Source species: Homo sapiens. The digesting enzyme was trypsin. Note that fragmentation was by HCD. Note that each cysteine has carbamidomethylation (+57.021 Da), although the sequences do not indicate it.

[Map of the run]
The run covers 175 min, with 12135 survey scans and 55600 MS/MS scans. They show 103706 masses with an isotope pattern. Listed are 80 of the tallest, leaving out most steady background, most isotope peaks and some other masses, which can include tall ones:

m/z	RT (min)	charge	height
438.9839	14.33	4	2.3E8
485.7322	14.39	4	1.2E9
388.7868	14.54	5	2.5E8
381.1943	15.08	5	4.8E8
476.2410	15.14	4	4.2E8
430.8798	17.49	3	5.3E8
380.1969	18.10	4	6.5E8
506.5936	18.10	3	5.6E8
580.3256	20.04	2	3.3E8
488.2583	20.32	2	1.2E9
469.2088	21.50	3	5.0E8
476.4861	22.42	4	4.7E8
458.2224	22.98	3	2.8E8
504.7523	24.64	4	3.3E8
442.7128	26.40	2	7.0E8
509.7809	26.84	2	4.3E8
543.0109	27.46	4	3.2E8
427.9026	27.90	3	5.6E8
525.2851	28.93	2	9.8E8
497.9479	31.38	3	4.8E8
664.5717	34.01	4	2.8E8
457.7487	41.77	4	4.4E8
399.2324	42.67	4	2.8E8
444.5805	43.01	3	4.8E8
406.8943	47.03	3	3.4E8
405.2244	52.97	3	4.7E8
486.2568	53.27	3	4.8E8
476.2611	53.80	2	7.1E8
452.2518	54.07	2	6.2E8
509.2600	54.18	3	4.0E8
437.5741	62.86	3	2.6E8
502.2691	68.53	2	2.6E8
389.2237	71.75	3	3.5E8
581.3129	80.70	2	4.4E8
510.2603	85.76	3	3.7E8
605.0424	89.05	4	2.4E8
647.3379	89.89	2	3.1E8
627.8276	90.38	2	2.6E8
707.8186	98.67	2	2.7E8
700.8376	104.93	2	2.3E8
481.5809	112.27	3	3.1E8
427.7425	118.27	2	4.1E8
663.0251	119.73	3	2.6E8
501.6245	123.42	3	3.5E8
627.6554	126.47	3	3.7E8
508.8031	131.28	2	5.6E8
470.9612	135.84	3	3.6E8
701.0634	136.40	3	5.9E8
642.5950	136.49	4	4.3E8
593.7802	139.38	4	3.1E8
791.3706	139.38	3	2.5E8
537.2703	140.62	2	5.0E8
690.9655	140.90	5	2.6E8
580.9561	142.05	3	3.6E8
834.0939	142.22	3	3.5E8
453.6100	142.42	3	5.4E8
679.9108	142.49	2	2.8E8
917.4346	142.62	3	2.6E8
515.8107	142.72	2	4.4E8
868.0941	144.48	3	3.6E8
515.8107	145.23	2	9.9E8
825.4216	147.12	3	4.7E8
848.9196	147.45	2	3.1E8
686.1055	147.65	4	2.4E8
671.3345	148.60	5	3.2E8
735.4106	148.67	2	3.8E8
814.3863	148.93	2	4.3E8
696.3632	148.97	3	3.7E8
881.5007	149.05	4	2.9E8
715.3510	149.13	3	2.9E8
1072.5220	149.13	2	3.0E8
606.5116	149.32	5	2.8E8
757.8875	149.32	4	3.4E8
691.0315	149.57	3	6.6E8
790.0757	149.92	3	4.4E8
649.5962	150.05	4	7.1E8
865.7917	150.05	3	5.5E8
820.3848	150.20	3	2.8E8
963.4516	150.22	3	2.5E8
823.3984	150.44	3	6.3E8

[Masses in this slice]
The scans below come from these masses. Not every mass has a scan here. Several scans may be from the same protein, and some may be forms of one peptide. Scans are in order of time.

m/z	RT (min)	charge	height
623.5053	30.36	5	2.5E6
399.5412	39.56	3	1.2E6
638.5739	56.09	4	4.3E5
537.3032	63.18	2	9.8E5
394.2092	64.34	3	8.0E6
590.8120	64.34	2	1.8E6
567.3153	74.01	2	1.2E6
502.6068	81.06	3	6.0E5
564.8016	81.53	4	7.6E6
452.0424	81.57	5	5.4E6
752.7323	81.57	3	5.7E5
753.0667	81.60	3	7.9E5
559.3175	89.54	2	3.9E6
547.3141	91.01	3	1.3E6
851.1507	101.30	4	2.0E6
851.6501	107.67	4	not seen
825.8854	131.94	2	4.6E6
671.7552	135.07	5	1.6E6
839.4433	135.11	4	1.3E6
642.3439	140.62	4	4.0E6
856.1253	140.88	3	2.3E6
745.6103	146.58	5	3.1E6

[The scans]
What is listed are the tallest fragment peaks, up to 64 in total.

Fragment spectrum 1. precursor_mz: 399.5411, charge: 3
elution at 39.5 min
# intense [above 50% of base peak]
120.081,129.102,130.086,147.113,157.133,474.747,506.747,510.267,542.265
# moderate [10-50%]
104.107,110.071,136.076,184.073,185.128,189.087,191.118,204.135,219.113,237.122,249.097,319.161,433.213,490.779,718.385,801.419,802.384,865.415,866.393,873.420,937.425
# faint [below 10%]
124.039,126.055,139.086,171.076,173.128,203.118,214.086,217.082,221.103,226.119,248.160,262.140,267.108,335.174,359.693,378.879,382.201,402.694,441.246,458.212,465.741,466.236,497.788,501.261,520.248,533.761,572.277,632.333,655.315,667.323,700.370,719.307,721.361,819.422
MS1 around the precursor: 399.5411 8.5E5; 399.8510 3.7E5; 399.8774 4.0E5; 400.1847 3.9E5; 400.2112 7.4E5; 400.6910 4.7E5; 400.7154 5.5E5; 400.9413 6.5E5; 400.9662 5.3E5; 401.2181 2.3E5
Putative peptide: LAFM(ox)SRGVGDK
Conf.: 99%
Protein: Ubiquitin carboxyl-terminal hydrolase CYLD (CYLD, Q9NQC7)
Peak labels:
147.11: y1
262.14: y2
319.16: y3
718.39: y7
359.69: y7²⁺
865.42: y8
433.21: y8²⁺
506.75: y9²⁺
542.27: y10²⁺
185.13: b2
129.10: y1-H2O
130.09: y1-NH3
700.37: y7-H2O
801.42: y8-CH4SO
474.75: y9-CH4SO²⁺
510.27: y10-CH4SO²⁺
157.13: a2
191.12: internal-AF-CO
219.11: internal-AF
120.08: imm(F)

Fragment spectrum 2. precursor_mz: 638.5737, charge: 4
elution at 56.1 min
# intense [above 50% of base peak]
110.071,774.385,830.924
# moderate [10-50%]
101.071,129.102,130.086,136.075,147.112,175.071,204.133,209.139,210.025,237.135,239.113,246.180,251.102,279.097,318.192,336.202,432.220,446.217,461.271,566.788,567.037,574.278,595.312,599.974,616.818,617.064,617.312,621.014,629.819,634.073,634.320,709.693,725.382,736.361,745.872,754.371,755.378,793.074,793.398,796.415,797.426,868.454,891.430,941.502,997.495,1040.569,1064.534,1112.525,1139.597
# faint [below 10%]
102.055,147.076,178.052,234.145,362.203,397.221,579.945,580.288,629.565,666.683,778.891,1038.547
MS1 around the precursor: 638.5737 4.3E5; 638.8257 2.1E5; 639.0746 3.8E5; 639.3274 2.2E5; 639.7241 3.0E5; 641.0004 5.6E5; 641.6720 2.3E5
Putative peptide: SSLHESLHIGQSRTPETTESQVK
Conf.: 99%
Protein: TATA element modulatory factor (TMF1, P82094)
Peak labels:
147.11: y1
246.18: y2
461.27: y4
745.87: y13²⁺
774.39: y14²⁺
830.92: y15²⁺
599.97: y16³⁺
666.68: y18³⁺
709.69: y19³⁺
755.38: y20³⁺
566.79: y20⁴⁺
793.07: y21³⁺
616.82: y22⁴⁺
175.07: b2
754.37: b7
891.43: b8
446.22: b8²⁺
129.10: y1-H2O
130.09: y1-NH3
736.36: b7-H2O
147.08: a2
634.07: p-H2O⁴⁺
634.32: p-NH3⁴⁺
101.07: imm(Q)
102.06: imm(E)
110.07: imm(H)
567.04: y20⁴⁺+i
617.06: y22⁴⁺+i
617.31: y22⁴⁺+2i

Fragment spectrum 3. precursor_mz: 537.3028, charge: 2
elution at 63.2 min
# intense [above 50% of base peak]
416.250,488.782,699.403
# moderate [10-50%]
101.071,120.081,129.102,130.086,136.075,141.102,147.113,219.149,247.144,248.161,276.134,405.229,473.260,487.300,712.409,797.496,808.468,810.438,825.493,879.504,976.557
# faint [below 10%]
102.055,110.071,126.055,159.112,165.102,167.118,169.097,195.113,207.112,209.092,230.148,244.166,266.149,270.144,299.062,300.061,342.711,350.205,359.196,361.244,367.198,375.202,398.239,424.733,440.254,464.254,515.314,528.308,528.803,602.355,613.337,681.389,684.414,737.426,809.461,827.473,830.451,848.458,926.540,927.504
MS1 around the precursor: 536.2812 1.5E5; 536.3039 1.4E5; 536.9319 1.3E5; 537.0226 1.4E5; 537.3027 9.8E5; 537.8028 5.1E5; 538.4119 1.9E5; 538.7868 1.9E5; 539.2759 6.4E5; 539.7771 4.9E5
Putative peptide: VFQPSVPATK
Conf.: 99%
Protein: RalBP1-associated Eps domain-containing protein 2 (REPS2, Q8NFH8)
Peak labels:
147.11: y1
248.16: y2
416.25: y4
515.31: y5
602.36: y6
699.40: y7
350.21: y7²⁺
247.14: b2
375.20: b3
129.10: y1-H2O
130.09: y1-NH3
230.15: y2-H2O
398.24: y4-H2O
681.39: y7-H2O
810.44: y8-NH3
405.23: y8-H2O²⁺
219.15: a2
141.10: internal-PA-CO
169.10: internal-PA
270.14: internal-PAT
276.13: internal-FQ
101.07: imm(Q)
120.08: imm(F)

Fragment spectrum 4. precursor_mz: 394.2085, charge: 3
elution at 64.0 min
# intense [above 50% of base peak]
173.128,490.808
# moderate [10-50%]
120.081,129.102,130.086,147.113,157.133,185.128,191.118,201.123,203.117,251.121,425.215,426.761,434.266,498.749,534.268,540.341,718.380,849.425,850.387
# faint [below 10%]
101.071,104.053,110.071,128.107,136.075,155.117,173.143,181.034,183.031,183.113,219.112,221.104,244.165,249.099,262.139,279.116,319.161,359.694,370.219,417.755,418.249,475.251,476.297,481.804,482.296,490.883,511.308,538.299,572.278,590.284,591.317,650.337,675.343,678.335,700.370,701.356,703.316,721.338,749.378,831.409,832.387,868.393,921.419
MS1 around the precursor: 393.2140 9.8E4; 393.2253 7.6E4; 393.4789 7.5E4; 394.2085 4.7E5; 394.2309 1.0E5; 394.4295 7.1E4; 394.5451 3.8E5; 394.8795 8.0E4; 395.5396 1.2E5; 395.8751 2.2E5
Compared with scan 1, this peptide measures about 16.00 Da lighter. Recurring here: that scan's b2, y1, y2, y3, y7 and y7²⁺. Shifted by that mass, divided by the ion's charge: that scan's y8 to 849.43, y8²⁺ to 425.22, y9²⁺ to 498.75, y10²⁺ to 534.27.
Putative peptide: LAFMSRGVGDK
Conf.: 99%
Protein: Ubiquitin carboxyl-terminal hydrolase CYLD (CYLD, Q9NQC7)
Peak labels:
147.11: y1
262.14: y2
319.16: y3
475.25: y5
718.38: y7
359.69: y7²⁺
849.43: y8
425.22: y8²⁺
498.75: y9²⁺
534.27: y10²⁺
185.13: b2
129.10: y1-H2O
130.09: y1-NH3
700.37: y7-H2O
701.36: y7-NH3
831.41: y8-H2O
157.13: a2
370.22: internal-RGVG
104.05: imm(M)
120.08: imm(F)

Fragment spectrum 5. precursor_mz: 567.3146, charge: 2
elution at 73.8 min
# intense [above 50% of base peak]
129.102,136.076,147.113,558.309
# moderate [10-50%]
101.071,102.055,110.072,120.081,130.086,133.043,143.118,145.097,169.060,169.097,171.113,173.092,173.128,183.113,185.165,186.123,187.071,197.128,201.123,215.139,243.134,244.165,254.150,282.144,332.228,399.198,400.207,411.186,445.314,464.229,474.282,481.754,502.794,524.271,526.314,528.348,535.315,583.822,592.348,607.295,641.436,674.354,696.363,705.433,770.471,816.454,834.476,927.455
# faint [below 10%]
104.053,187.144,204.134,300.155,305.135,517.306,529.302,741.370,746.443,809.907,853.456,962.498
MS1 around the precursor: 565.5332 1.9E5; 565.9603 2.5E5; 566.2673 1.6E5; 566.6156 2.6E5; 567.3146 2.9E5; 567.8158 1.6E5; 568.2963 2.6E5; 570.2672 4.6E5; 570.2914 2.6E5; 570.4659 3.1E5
Putative peptide: EGLEIM(ox)IGKK
Conf.: 99%
Protein: Ubiquitin carboxyl-terminal hydrolase CYLD (CYLD, Q9NQC7)
Peak labels:
147.11: y1
332.23: y3
445.31: y4
592.35: y5
705.43: y6
834.48: y7
474.28: y8²⁺
502.79: y9²⁺
187.07: b2
300.16: b3
129.10: y1-H2O
130.09: y1-NH3
528.35: y5-CH4SO
641.44: y6-CH4SO
770.47: y7-CH4SO
169.06: b2-H2O
282.14: b3-H2O
411.19: b4-H2O
524.27: b5-H2O
102.06: a1
535.32: p-CH4SO²⁺
558.31: p-H2O²⁺
104.05: imm(M)

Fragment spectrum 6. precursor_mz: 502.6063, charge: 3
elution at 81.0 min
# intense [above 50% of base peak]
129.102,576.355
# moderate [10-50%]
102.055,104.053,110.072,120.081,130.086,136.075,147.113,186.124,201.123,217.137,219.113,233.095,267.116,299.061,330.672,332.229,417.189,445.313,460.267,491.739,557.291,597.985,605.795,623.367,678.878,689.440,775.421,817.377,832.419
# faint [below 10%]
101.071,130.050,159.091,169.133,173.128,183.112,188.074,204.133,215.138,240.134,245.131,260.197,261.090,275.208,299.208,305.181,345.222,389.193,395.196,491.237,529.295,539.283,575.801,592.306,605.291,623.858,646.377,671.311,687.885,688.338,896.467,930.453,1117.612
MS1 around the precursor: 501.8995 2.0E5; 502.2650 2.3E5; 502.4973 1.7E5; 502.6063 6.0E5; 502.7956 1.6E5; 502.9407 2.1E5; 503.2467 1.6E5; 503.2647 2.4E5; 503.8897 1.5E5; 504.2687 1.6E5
Against scan 5, this peptide measures about 372.18 Da heavier. Shared peaks include scan 5's y1, y3 and y4.
Putative peptide: MEKEGLEIMIGKK
Conf.: 99%
Protein: Ubiquitin carboxyl-terminal hydrolase CYLD (CYLD, Q9NQC7)
Peak labels:
147.11: y1
275.21: y2
332.23: y3
445.31: y4
576.36: y5
689.44: y6
345.22: y6²⁺
1117.61: y10
623.37: y11²⁺
687.89: y12²⁺
261.09: b2
688.34: b6
817.38: b7
930.45: b8
129.10: y1-H2O
130.09: y1-NH3
678.88: y12-H2O²⁺
671.31: b6-NH3
233.10: a2
299.21: internal-IGK
102.06: imm(E)
104.05: imm(M)

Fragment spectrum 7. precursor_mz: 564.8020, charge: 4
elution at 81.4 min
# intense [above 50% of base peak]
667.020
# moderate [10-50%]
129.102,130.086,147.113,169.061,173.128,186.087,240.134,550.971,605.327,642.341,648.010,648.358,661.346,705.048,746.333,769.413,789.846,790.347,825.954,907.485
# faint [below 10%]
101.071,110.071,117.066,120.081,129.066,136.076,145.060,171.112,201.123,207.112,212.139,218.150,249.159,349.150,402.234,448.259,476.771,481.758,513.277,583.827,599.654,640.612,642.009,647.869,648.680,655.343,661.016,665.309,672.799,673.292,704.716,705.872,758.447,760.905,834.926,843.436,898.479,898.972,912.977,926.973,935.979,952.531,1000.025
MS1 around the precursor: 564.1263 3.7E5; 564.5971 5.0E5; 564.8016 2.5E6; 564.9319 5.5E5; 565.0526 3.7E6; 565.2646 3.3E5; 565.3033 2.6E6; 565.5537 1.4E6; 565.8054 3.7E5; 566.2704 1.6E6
Putative peptide: GSIGQYIQDRSVGHSRIPSAK
Conf.: 99%
Protein: Ubiquitin carboxyl-terminal hydrolase CYLD (CYLD, Q9NQC7)
Peak labels:
147.11: y1
218.15: y2
402.23: y4
758.45: y7
448.26: y8²⁺
952.53: y9
476.77: y9²⁺
647.87: y12²⁺
769.41: y14²⁺
513.28: y14³⁺
825.95: y15²⁺
550.97: y15³⁺
907.49: y16²⁺
605.33: y16³⁺
648.01: y17³⁺
1000.03: y18²⁺
667.02: y18³⁺
704.72: y19³⁺
145.06: b2
129.10: y1-H2O
130.09: y1-NH3
201.12: y2-NH3
249.16: y5-H2O²⁺
760.91: y14-NH3²⁺
898.48: y16-H2O²⁺
898.97: y16-NH3²⁺
240.13: b3-H2O
117.07: a2
171.11: internal-IG
186.09: internal-GQ
349.15: internal-GQY
101.07: imm(Q)
110.07: imm(H)
136.08: imm(Y)
705.05: y19³⁺+i

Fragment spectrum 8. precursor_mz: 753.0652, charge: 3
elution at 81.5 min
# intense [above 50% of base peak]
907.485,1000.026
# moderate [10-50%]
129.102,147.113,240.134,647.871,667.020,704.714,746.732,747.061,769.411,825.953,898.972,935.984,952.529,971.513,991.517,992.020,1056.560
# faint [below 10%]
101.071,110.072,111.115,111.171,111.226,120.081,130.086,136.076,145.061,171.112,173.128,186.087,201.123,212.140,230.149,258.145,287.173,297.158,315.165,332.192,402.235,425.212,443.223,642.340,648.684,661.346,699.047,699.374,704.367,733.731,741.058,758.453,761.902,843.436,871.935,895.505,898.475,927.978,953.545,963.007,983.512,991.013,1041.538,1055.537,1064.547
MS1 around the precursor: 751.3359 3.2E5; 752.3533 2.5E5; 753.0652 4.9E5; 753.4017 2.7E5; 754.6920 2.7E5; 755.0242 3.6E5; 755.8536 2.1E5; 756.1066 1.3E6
Putative peptide: GSIGQYIQDRSVGHSRIPSAK with an M+1 precursor
Conf.: 99%
Protein: Ubiquitin carboxyl-terminal hydrolase CYLD (CYLD, Q9NQC7)
Peak labels:
147.11: y1
402.24: y4
758.45: y7
895.51: y8
952.53: y9
647.87: y12²⁺
769.41: y14²⁺
825.95: y15²⁺
907.49: y16²⁺
971.51: y17²⁺
1000.03: y18²⁺
667.02: y18³⁺
1056.56: y19²⁺
704.71: y19³⁺
145.06: b2
258.15: b3
315.17: b4
443.22: b5
927.98: b17²⁺
1055.54: b20²⁺
129.10: y1-H2O
130.09: y1-NH3
201.12: y2-NH3
287.17: y3-H2O
898.48: y16-H2O²⁺
898.97: y16-NH3²⁺
963.01: y17-NH3²⁺
991.01: y18-H2O²⁺
991.52: y18-NH3²⁺
240.13: b3-H2O
297.16: b4-H2O
425.21: b5-H2O
230.15: a3
746.73: p-H2O³⁺
747.06: p-NH3³⁺
171.11: internal-IG
186.09: internal-GQ
101.07: imm(Q)
110.07: imm(H)
136.08: imm(Y)
992.02: y18-NH3²⁺+i

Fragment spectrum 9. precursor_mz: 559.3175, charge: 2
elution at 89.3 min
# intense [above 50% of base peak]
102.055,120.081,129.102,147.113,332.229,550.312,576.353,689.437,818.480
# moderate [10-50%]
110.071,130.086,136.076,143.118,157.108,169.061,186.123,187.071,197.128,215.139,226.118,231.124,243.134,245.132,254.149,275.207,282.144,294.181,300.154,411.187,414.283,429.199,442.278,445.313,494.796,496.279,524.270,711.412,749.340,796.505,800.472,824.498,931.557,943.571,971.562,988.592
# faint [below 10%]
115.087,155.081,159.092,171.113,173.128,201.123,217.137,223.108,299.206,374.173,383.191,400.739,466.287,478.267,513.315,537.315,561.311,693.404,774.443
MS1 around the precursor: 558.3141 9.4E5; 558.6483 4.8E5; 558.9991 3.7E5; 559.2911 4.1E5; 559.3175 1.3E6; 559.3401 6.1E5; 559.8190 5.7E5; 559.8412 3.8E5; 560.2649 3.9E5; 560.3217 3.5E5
Compared with scan 5, this peptide measures about 15.99 Da lighter. The peaks in common include scan 5's b2, b3, y1, y3 and y4. Shifted by that mass, divided by the ion's charge: that scan's y5 to 576.35, y6 to 689.44, y7 to 818.48, y8²⁺ to 466.29, y9²⁺ to 494.80.
Putative peptide: EGLEIMIGKK
Conf.: 99%
Protein: Ubiquitin carboxyl-terminal hydrolase CYLD (CYLD, Q9NQC7)
Peak labels:
147.11: y1
275.21: y2
332.23: y3
445.31: y4
576.35: y5
689.44: y6
818.48: y7
931.56: y8
466.29: y8²⁺
988.59: y9
494.80: y9²⁺
187.07: b2
300.15: b3
429.20: b4
129.10: y1-H2O
130.09: y1-NH3
800.47: y7-H2O
400.74: y7-H2O²⁺
971.56: y9-NH3
169.06: b2-H2O
282.14: b3-H2O
411.19: b4-H2O
524.27: b5-H2O
102.06: a1
550.31: p-H2O²⁺
143.12: internal-GL-CO
171.11: internal-GL
186.12: internal-GK
215.14: internal-LE-CO
217.14: internal-IM-CO
243.13: internal-LE
245.13: internal-IM
299.21: internal-IGK
374.17: internal-EIM

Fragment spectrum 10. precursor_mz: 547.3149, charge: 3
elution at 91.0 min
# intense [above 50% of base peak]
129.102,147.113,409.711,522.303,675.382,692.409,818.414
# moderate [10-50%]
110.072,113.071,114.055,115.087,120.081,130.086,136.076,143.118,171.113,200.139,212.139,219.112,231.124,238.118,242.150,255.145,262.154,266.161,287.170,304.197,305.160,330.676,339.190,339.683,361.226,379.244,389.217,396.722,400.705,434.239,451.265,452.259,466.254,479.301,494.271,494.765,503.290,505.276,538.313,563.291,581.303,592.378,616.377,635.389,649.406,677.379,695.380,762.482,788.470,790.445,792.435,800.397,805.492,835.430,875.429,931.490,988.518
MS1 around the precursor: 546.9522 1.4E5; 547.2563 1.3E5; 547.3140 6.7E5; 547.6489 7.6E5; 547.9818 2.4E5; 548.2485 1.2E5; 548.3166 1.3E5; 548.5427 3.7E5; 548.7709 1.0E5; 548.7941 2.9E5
Putative peptide: unknown

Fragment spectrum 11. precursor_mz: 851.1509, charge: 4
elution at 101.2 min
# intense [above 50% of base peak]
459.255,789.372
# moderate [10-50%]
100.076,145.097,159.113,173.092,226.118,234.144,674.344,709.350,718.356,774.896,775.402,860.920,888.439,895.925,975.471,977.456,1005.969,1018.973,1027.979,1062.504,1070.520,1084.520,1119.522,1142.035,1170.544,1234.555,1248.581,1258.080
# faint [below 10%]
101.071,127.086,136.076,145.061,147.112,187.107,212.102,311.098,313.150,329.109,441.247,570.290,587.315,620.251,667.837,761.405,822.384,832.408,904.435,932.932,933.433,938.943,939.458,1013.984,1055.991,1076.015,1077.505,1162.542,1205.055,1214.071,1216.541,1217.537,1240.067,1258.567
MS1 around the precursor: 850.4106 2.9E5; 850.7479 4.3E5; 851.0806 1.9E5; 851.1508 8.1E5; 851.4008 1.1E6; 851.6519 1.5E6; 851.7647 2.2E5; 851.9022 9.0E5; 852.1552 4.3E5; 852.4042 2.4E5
Putative peptide: ATGSTSDPGNRNRSELFYTLN(deam)GSSVDSQPQSK
Conf.: 99%
Protein: Ubiquitin carboxyl-terminal hydrolase CYLD (CYLD, Q9NQC7)
Peak labels:
147.11: y1
234.14: y2
459.26: y4
587.32: y5
674.34: y6
789.37: y7
888.44: y8
975.47: y9
1062.50: y10
1119.52: y11
1234.56: y12
173.09: b2
620.25: b7
822.38: b16²⁺
895.93: b17²⁺
977.46: b18²⁺
1027.98: b19²⁺
1084.52: b20²⁺
1142.04: b21²⁺
1170.54: b22²⁺
1214.07: b23²⁺
441.25: y4-H2O
570.29: y5-NH3
1216.54: y12-H2O
212.10: b3-H2O
1018.97: b19-H2O²⁺
1076.02: b20-NH3²⁺
1205.06: b23-H2O²⁺
1248.58: b24-H2O²⁺
145.10: a2
145.06: internal-GS
159.11: internal-SV-CO
187.11: internal-SV
226.12: internal-QP
313.15: internal-SQP
101.07: imm(Q)
136.08: imm(Y)
1217.54: y12-H2O+i

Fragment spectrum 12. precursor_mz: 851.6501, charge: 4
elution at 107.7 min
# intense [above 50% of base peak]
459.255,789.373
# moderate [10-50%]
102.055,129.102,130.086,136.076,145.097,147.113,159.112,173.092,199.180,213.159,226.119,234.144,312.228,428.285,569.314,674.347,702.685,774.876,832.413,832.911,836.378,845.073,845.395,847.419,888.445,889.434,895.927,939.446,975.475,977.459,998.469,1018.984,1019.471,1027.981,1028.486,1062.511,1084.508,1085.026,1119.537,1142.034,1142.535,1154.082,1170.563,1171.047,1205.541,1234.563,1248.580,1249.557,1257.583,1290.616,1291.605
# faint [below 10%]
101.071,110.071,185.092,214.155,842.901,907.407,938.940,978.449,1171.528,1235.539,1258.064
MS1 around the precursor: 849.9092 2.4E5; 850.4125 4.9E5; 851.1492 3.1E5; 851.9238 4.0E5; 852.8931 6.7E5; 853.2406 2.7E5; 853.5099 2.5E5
Putative peptide: ATGSTSDPGNRNRSELFYTLN(deam)GSSVDSQPQSK with an M+2 precursor
Conf.: 90%
Protein: Ubiquitin carboxyl-terminal hydrolase CYLD (CYLD, Q9NQC7)
Peak labels:
147.11: y1
234.14: y2
459.26: y4
674.35: y6
789.37: y7
888.45: y8
975.48: y9
1062.51: y10
1119.54: y11
1234.56: y12
173.09: b2
895.93: b17²⁺
977.46: b18²⁺
1027.98: b19²⁺
1084.51: b20²⁺
1142.03: b21²⁺
1170.56: b22²⁺
1257.58: b24²⁺
129.10: y1-H2O
130.09: y1-NH3
1171.05: y21-NH3²⁺
1018.98: b19-H2O²⁺
1019.47: b19-NH3²⁺
1205.54: b23-NH3²⁺
1248.58: b24-H2O²⁺
145.10: a2
226.12: internal-QP
101.07: imm(Q)
102.06: imm(E)
136.08: imm(Y)
1028.49: b19²⁺+i
1142.54: b21²⁺+i

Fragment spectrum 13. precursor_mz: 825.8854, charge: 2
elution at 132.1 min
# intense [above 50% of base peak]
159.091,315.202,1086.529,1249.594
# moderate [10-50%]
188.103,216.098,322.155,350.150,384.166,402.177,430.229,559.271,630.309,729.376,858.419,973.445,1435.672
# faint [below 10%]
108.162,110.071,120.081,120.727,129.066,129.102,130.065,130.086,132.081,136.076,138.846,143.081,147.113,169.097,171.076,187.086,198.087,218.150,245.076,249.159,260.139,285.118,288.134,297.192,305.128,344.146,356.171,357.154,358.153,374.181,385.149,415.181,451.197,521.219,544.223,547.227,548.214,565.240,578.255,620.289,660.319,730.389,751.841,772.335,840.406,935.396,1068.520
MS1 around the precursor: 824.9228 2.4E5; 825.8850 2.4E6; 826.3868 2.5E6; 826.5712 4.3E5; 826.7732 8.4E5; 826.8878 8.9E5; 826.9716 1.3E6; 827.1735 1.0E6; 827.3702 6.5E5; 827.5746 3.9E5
Putative peptide: NTWYIDEVAEDPAK
Conf.: 99%
Protein: Ubiquitin carboxyl-terminal hydrolase CYLD (CYLD, Q9NQC7)
Peak labels:
147.11: y1
218.15: y2
315.20: y3
430.23: y4
559.27: y5
630.31: y6
729.38: y7
858.42: y8
973.45: y9
1086.53: y10
1249.59: y11
1435.67: y12
216.10: b2
402.18: b3
565.24: b4
129.10: y1-H2O
130.09: y1-NH3
297.19: y3-H2O
840.41: y8-H2O
1068.52: y10-H2O
198.09: b2-H2O
384.17: b3-H2O
385.15: b3-NH3
547.23: b4-H2O
548.21: b4-NH3
660.32: b5-H2O
188.10: a2
374.18: a3
169.10: internal-PA
245.08: internal-DE
260.14: internal-TW-CO
288.13: internal-TW
322.16: internal-WY-CO
344.15: internal-DEV
350.15: internal-WY
415.18: internal-DEVA
451.20: internal-TWY
136.08: imm(Y)
159.09: imm(W)

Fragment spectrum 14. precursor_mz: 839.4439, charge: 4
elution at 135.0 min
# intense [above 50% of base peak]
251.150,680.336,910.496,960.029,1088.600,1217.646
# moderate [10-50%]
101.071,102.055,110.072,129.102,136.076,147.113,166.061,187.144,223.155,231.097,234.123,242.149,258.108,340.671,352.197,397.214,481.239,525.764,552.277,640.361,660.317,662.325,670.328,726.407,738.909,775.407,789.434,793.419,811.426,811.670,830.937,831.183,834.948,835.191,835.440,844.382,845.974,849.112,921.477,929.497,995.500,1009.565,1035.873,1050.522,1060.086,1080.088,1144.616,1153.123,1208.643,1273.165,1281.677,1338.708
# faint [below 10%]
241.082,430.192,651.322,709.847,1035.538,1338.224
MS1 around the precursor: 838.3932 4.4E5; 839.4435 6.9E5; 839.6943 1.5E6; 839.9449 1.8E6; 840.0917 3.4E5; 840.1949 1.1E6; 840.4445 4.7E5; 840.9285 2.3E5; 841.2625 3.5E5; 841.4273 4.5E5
Putative peptide: LHTEAQIQEEGTVVELTGRQSSEITRTITK
Conf.: 99%
Protein: Alpha-2-macroglobulin (A2M, P01023)
Peak labels:
147.11: y1
738.91: y13²⁺
789.43: y14²⁺
845.97: y15²⁺
910.50: y16²⁺
960.03: y17²⁺
640.36: y17³⁺
1009.57: y18²⁺
1060.09: y19²⁺
1088.60: y20²⁺
1153.12: y21²⁺
1217.65: y22²⁺
1281.68: y23²⁺
1338.22: y24²⁺
1035.54: y28³⁺
251.15: b2
352.20: b3
481.24: b4
552.28: b5
680.34: b6
340.67: b6²⁺
793.42: b7
397.21: b7²⁺
921.48: b8
1050.52: b9
525.76: b9²⁺
129.10: y1-H2O
1080.09: y20-NH3²⁺
1144.62: y21-NH3²⁺
1208.64: y22-H2O²⁺
1273.17: y23-NH3²⁺
662.33: b6-H2O
775.41: b7-H2O
660.32: b12-H2O²⁺
709.85: b13-H2O²⁺
223.16: a2
835.19: p-NH3⁴⁺
231.10: internal-TE
242.15: internal-QI
258.11: internal-QE
430.19: internal-TEAQ
101.07: imm(Q)
102.06: imm(E)
110.07: imm(H)
835.44: p-NH3⁴⁺+i
1035.87: y28³⁺+i

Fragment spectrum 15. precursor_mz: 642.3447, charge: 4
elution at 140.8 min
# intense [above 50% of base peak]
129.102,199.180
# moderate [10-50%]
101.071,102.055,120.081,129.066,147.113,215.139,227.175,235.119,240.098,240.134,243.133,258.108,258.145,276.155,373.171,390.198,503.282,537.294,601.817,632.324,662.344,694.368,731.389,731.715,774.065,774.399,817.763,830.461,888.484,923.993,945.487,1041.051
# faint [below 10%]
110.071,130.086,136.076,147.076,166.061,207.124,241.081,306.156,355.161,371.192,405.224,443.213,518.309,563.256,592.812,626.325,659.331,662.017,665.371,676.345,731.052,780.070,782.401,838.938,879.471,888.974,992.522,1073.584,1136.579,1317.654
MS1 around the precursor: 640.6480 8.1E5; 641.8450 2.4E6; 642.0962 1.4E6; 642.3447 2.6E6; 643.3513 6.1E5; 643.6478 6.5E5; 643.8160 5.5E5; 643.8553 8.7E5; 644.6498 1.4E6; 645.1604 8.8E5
Putative peptide: ILEQPHAVLFVDEKDVVEINEK with an M+2 precursor
Conf.: 98%
Protein: Ubiquitin carboxyl-terminal hydrolase CYLD (CYLD, Q9NQC7)
Peak labels:
147.11: y1
276.16: y2
390.20: y3
503.28: y4
632.32: y5
731.39: y6
830.46: y7
945.49: y8
1073.58: y9
537.29: y9²⁺
601.82: y10²⁺
1317.65: y11
659.33: y11²⁺
782.40: y13²⁺
838.94: y14²⁺
923.99: y16²⁺
992.52: y17²⁺
662.02: y17³⁺
1041.05: y18²⁺
694.37: y18³⁺
780.07: y20³⁺
817.76: y21³⁺
227.18: b2
129.10: y1-H2O
130.09: y1-NH3
258.15: y2-H2O
373.17: y3-NH3
592.81: y10-H2O²⁺
879.47: y15-H2O²⁺
199.18: a2
207.12: internal-PH-CO
215.14: internal-LE-CO
235.12: internal-PH
240.10: internal-EQ-H2O
243.13: internal-LE
258.11: internal-EQ
306.16: internal-PHA
355.16: internal-EQP
371.19: internal-LEQ
405.22: internal-PHAV
443.21: internal-DVVE
518.31: internal-PHAVL
665.37: internal-PHAVLF
101.07: imm(Q)
102.06: imm(E)
110.07: imm(H)
120.08: imm(F)

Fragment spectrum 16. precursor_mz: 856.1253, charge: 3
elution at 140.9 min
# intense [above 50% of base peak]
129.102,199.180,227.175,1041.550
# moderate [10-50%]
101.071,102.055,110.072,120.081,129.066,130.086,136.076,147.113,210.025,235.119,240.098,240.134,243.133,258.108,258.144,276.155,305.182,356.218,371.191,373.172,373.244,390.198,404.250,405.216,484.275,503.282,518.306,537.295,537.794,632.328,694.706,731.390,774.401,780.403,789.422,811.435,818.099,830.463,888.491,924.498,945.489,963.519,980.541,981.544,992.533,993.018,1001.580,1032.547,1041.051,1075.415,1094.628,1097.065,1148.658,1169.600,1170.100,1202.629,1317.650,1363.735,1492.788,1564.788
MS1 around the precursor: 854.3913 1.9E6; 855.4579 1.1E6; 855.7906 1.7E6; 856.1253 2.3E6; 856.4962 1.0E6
Putative peptide: ILEQPHAVLFVDEKDVVEINEK with an M+2 precursor
Conf.: 99%
Protein: Ubiquitin carboxyl-terminal hydrolase CYLD (CYLD, Q9NQC7)
Peak labels:
147.11: y1
276.16: y2
390.20: y3
503.28: y4
632.33: y5
731.39: y6
830.46: y7
945.49: y8
537.30: y9²⁺
1202.63: y10
1317.65: y11
992.53: y17²⁺
1041.05: y18²⁺
1169.60: y20²⁺
227.18: b2
356.22: b3
484.28: b4
789.42: b7
888.49: b8
1001.58: b9
1148.66: b10
129.10: y1-H2O
130.09: y1-NH3
258.14: y2-H2O
373.17: y3-NH3
1032.55: y18-NH3²⁺
199.18: a2
235.12: internal-PH
240.10: internal-EQ-H2O
243.13: internal-LE
258.11: internal-EQ
371.19: internal-LEQ
518.31: internal-PHAVL
101.07: imm(Q)
102.06: imm(E)
110.07: imm(H)
120.08: imm(F)
537.79: y9²⁺+i
1041.55: y18²⁺+i
1170.10: y20²⁺+i

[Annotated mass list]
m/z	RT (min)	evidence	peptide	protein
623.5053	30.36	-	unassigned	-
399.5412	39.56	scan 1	LAFM(ox)SRGVGDK	CYLD
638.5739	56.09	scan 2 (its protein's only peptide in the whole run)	SSLHESLHIGQSRTPETTESQVK	TMF1 (rests on one peptide)
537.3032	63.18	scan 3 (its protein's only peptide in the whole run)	VFQPSVPATK	REPS2 (rests on one peptide)
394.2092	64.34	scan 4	LAFMSRGVGDK	CYLD
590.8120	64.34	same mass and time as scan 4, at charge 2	LAFMSRGVGDK	CYLD
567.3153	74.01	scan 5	EGLEIM(ox)IGKK	CYLD
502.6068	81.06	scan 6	MEKEGLEIMIGKK	CYLD
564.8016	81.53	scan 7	GSIGQYIQDRSVGHSRIPSAK	CYLD
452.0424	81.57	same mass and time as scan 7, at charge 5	GSIGQYIQDRSVGHSRIPSAK	CYLD
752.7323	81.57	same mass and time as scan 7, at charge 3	GSIGQYIQDRSVGHSRIPSAK	CYLD
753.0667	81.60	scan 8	GSIGQYIQDRSVGHSRIPSAK with an M+1 precursor	CYLD
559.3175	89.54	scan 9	EGLEIMIGKK	CYLD
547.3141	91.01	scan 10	unassigned	-
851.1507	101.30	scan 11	ATGSTSDPGNRNRSELFYTLN(deam)GSSVDSQPQSK	CYLD
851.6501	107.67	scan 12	ATGSTSDPGNRNRSELFYTLN(deam)GSSVDSQPQSK with an M+2 precursor	CYLD
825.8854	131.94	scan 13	NTWYIDEVAEDPAK	CYLD
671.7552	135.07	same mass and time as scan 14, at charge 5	LHTEAQIQEEGTVVELTGRQSSEITRTITK	A2M
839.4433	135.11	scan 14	LHTEAQIQEEGTVVELTGRQSSEITRTITK	A2M
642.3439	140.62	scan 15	ILEQPHAVLFVDEKDVVEINEK with an M+2 precursor	CYLD
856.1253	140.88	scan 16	ILEQPHAVLFVDEKDVVEINEK with an M+2 precursor	CYLD
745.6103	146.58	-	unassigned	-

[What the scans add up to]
- Scans 1, 4, 5, 6, 7, 8, 9, 11, 12, 13, 15 and 16: 7 peptides of Ubiquitin carboxyl-terminal hydrolase CYLD (CYLD, Q9NQC7). These scans cover residues 44-64, 74-95, 319-329, 339-370, 373-386 and 579-591 of its 956 residues.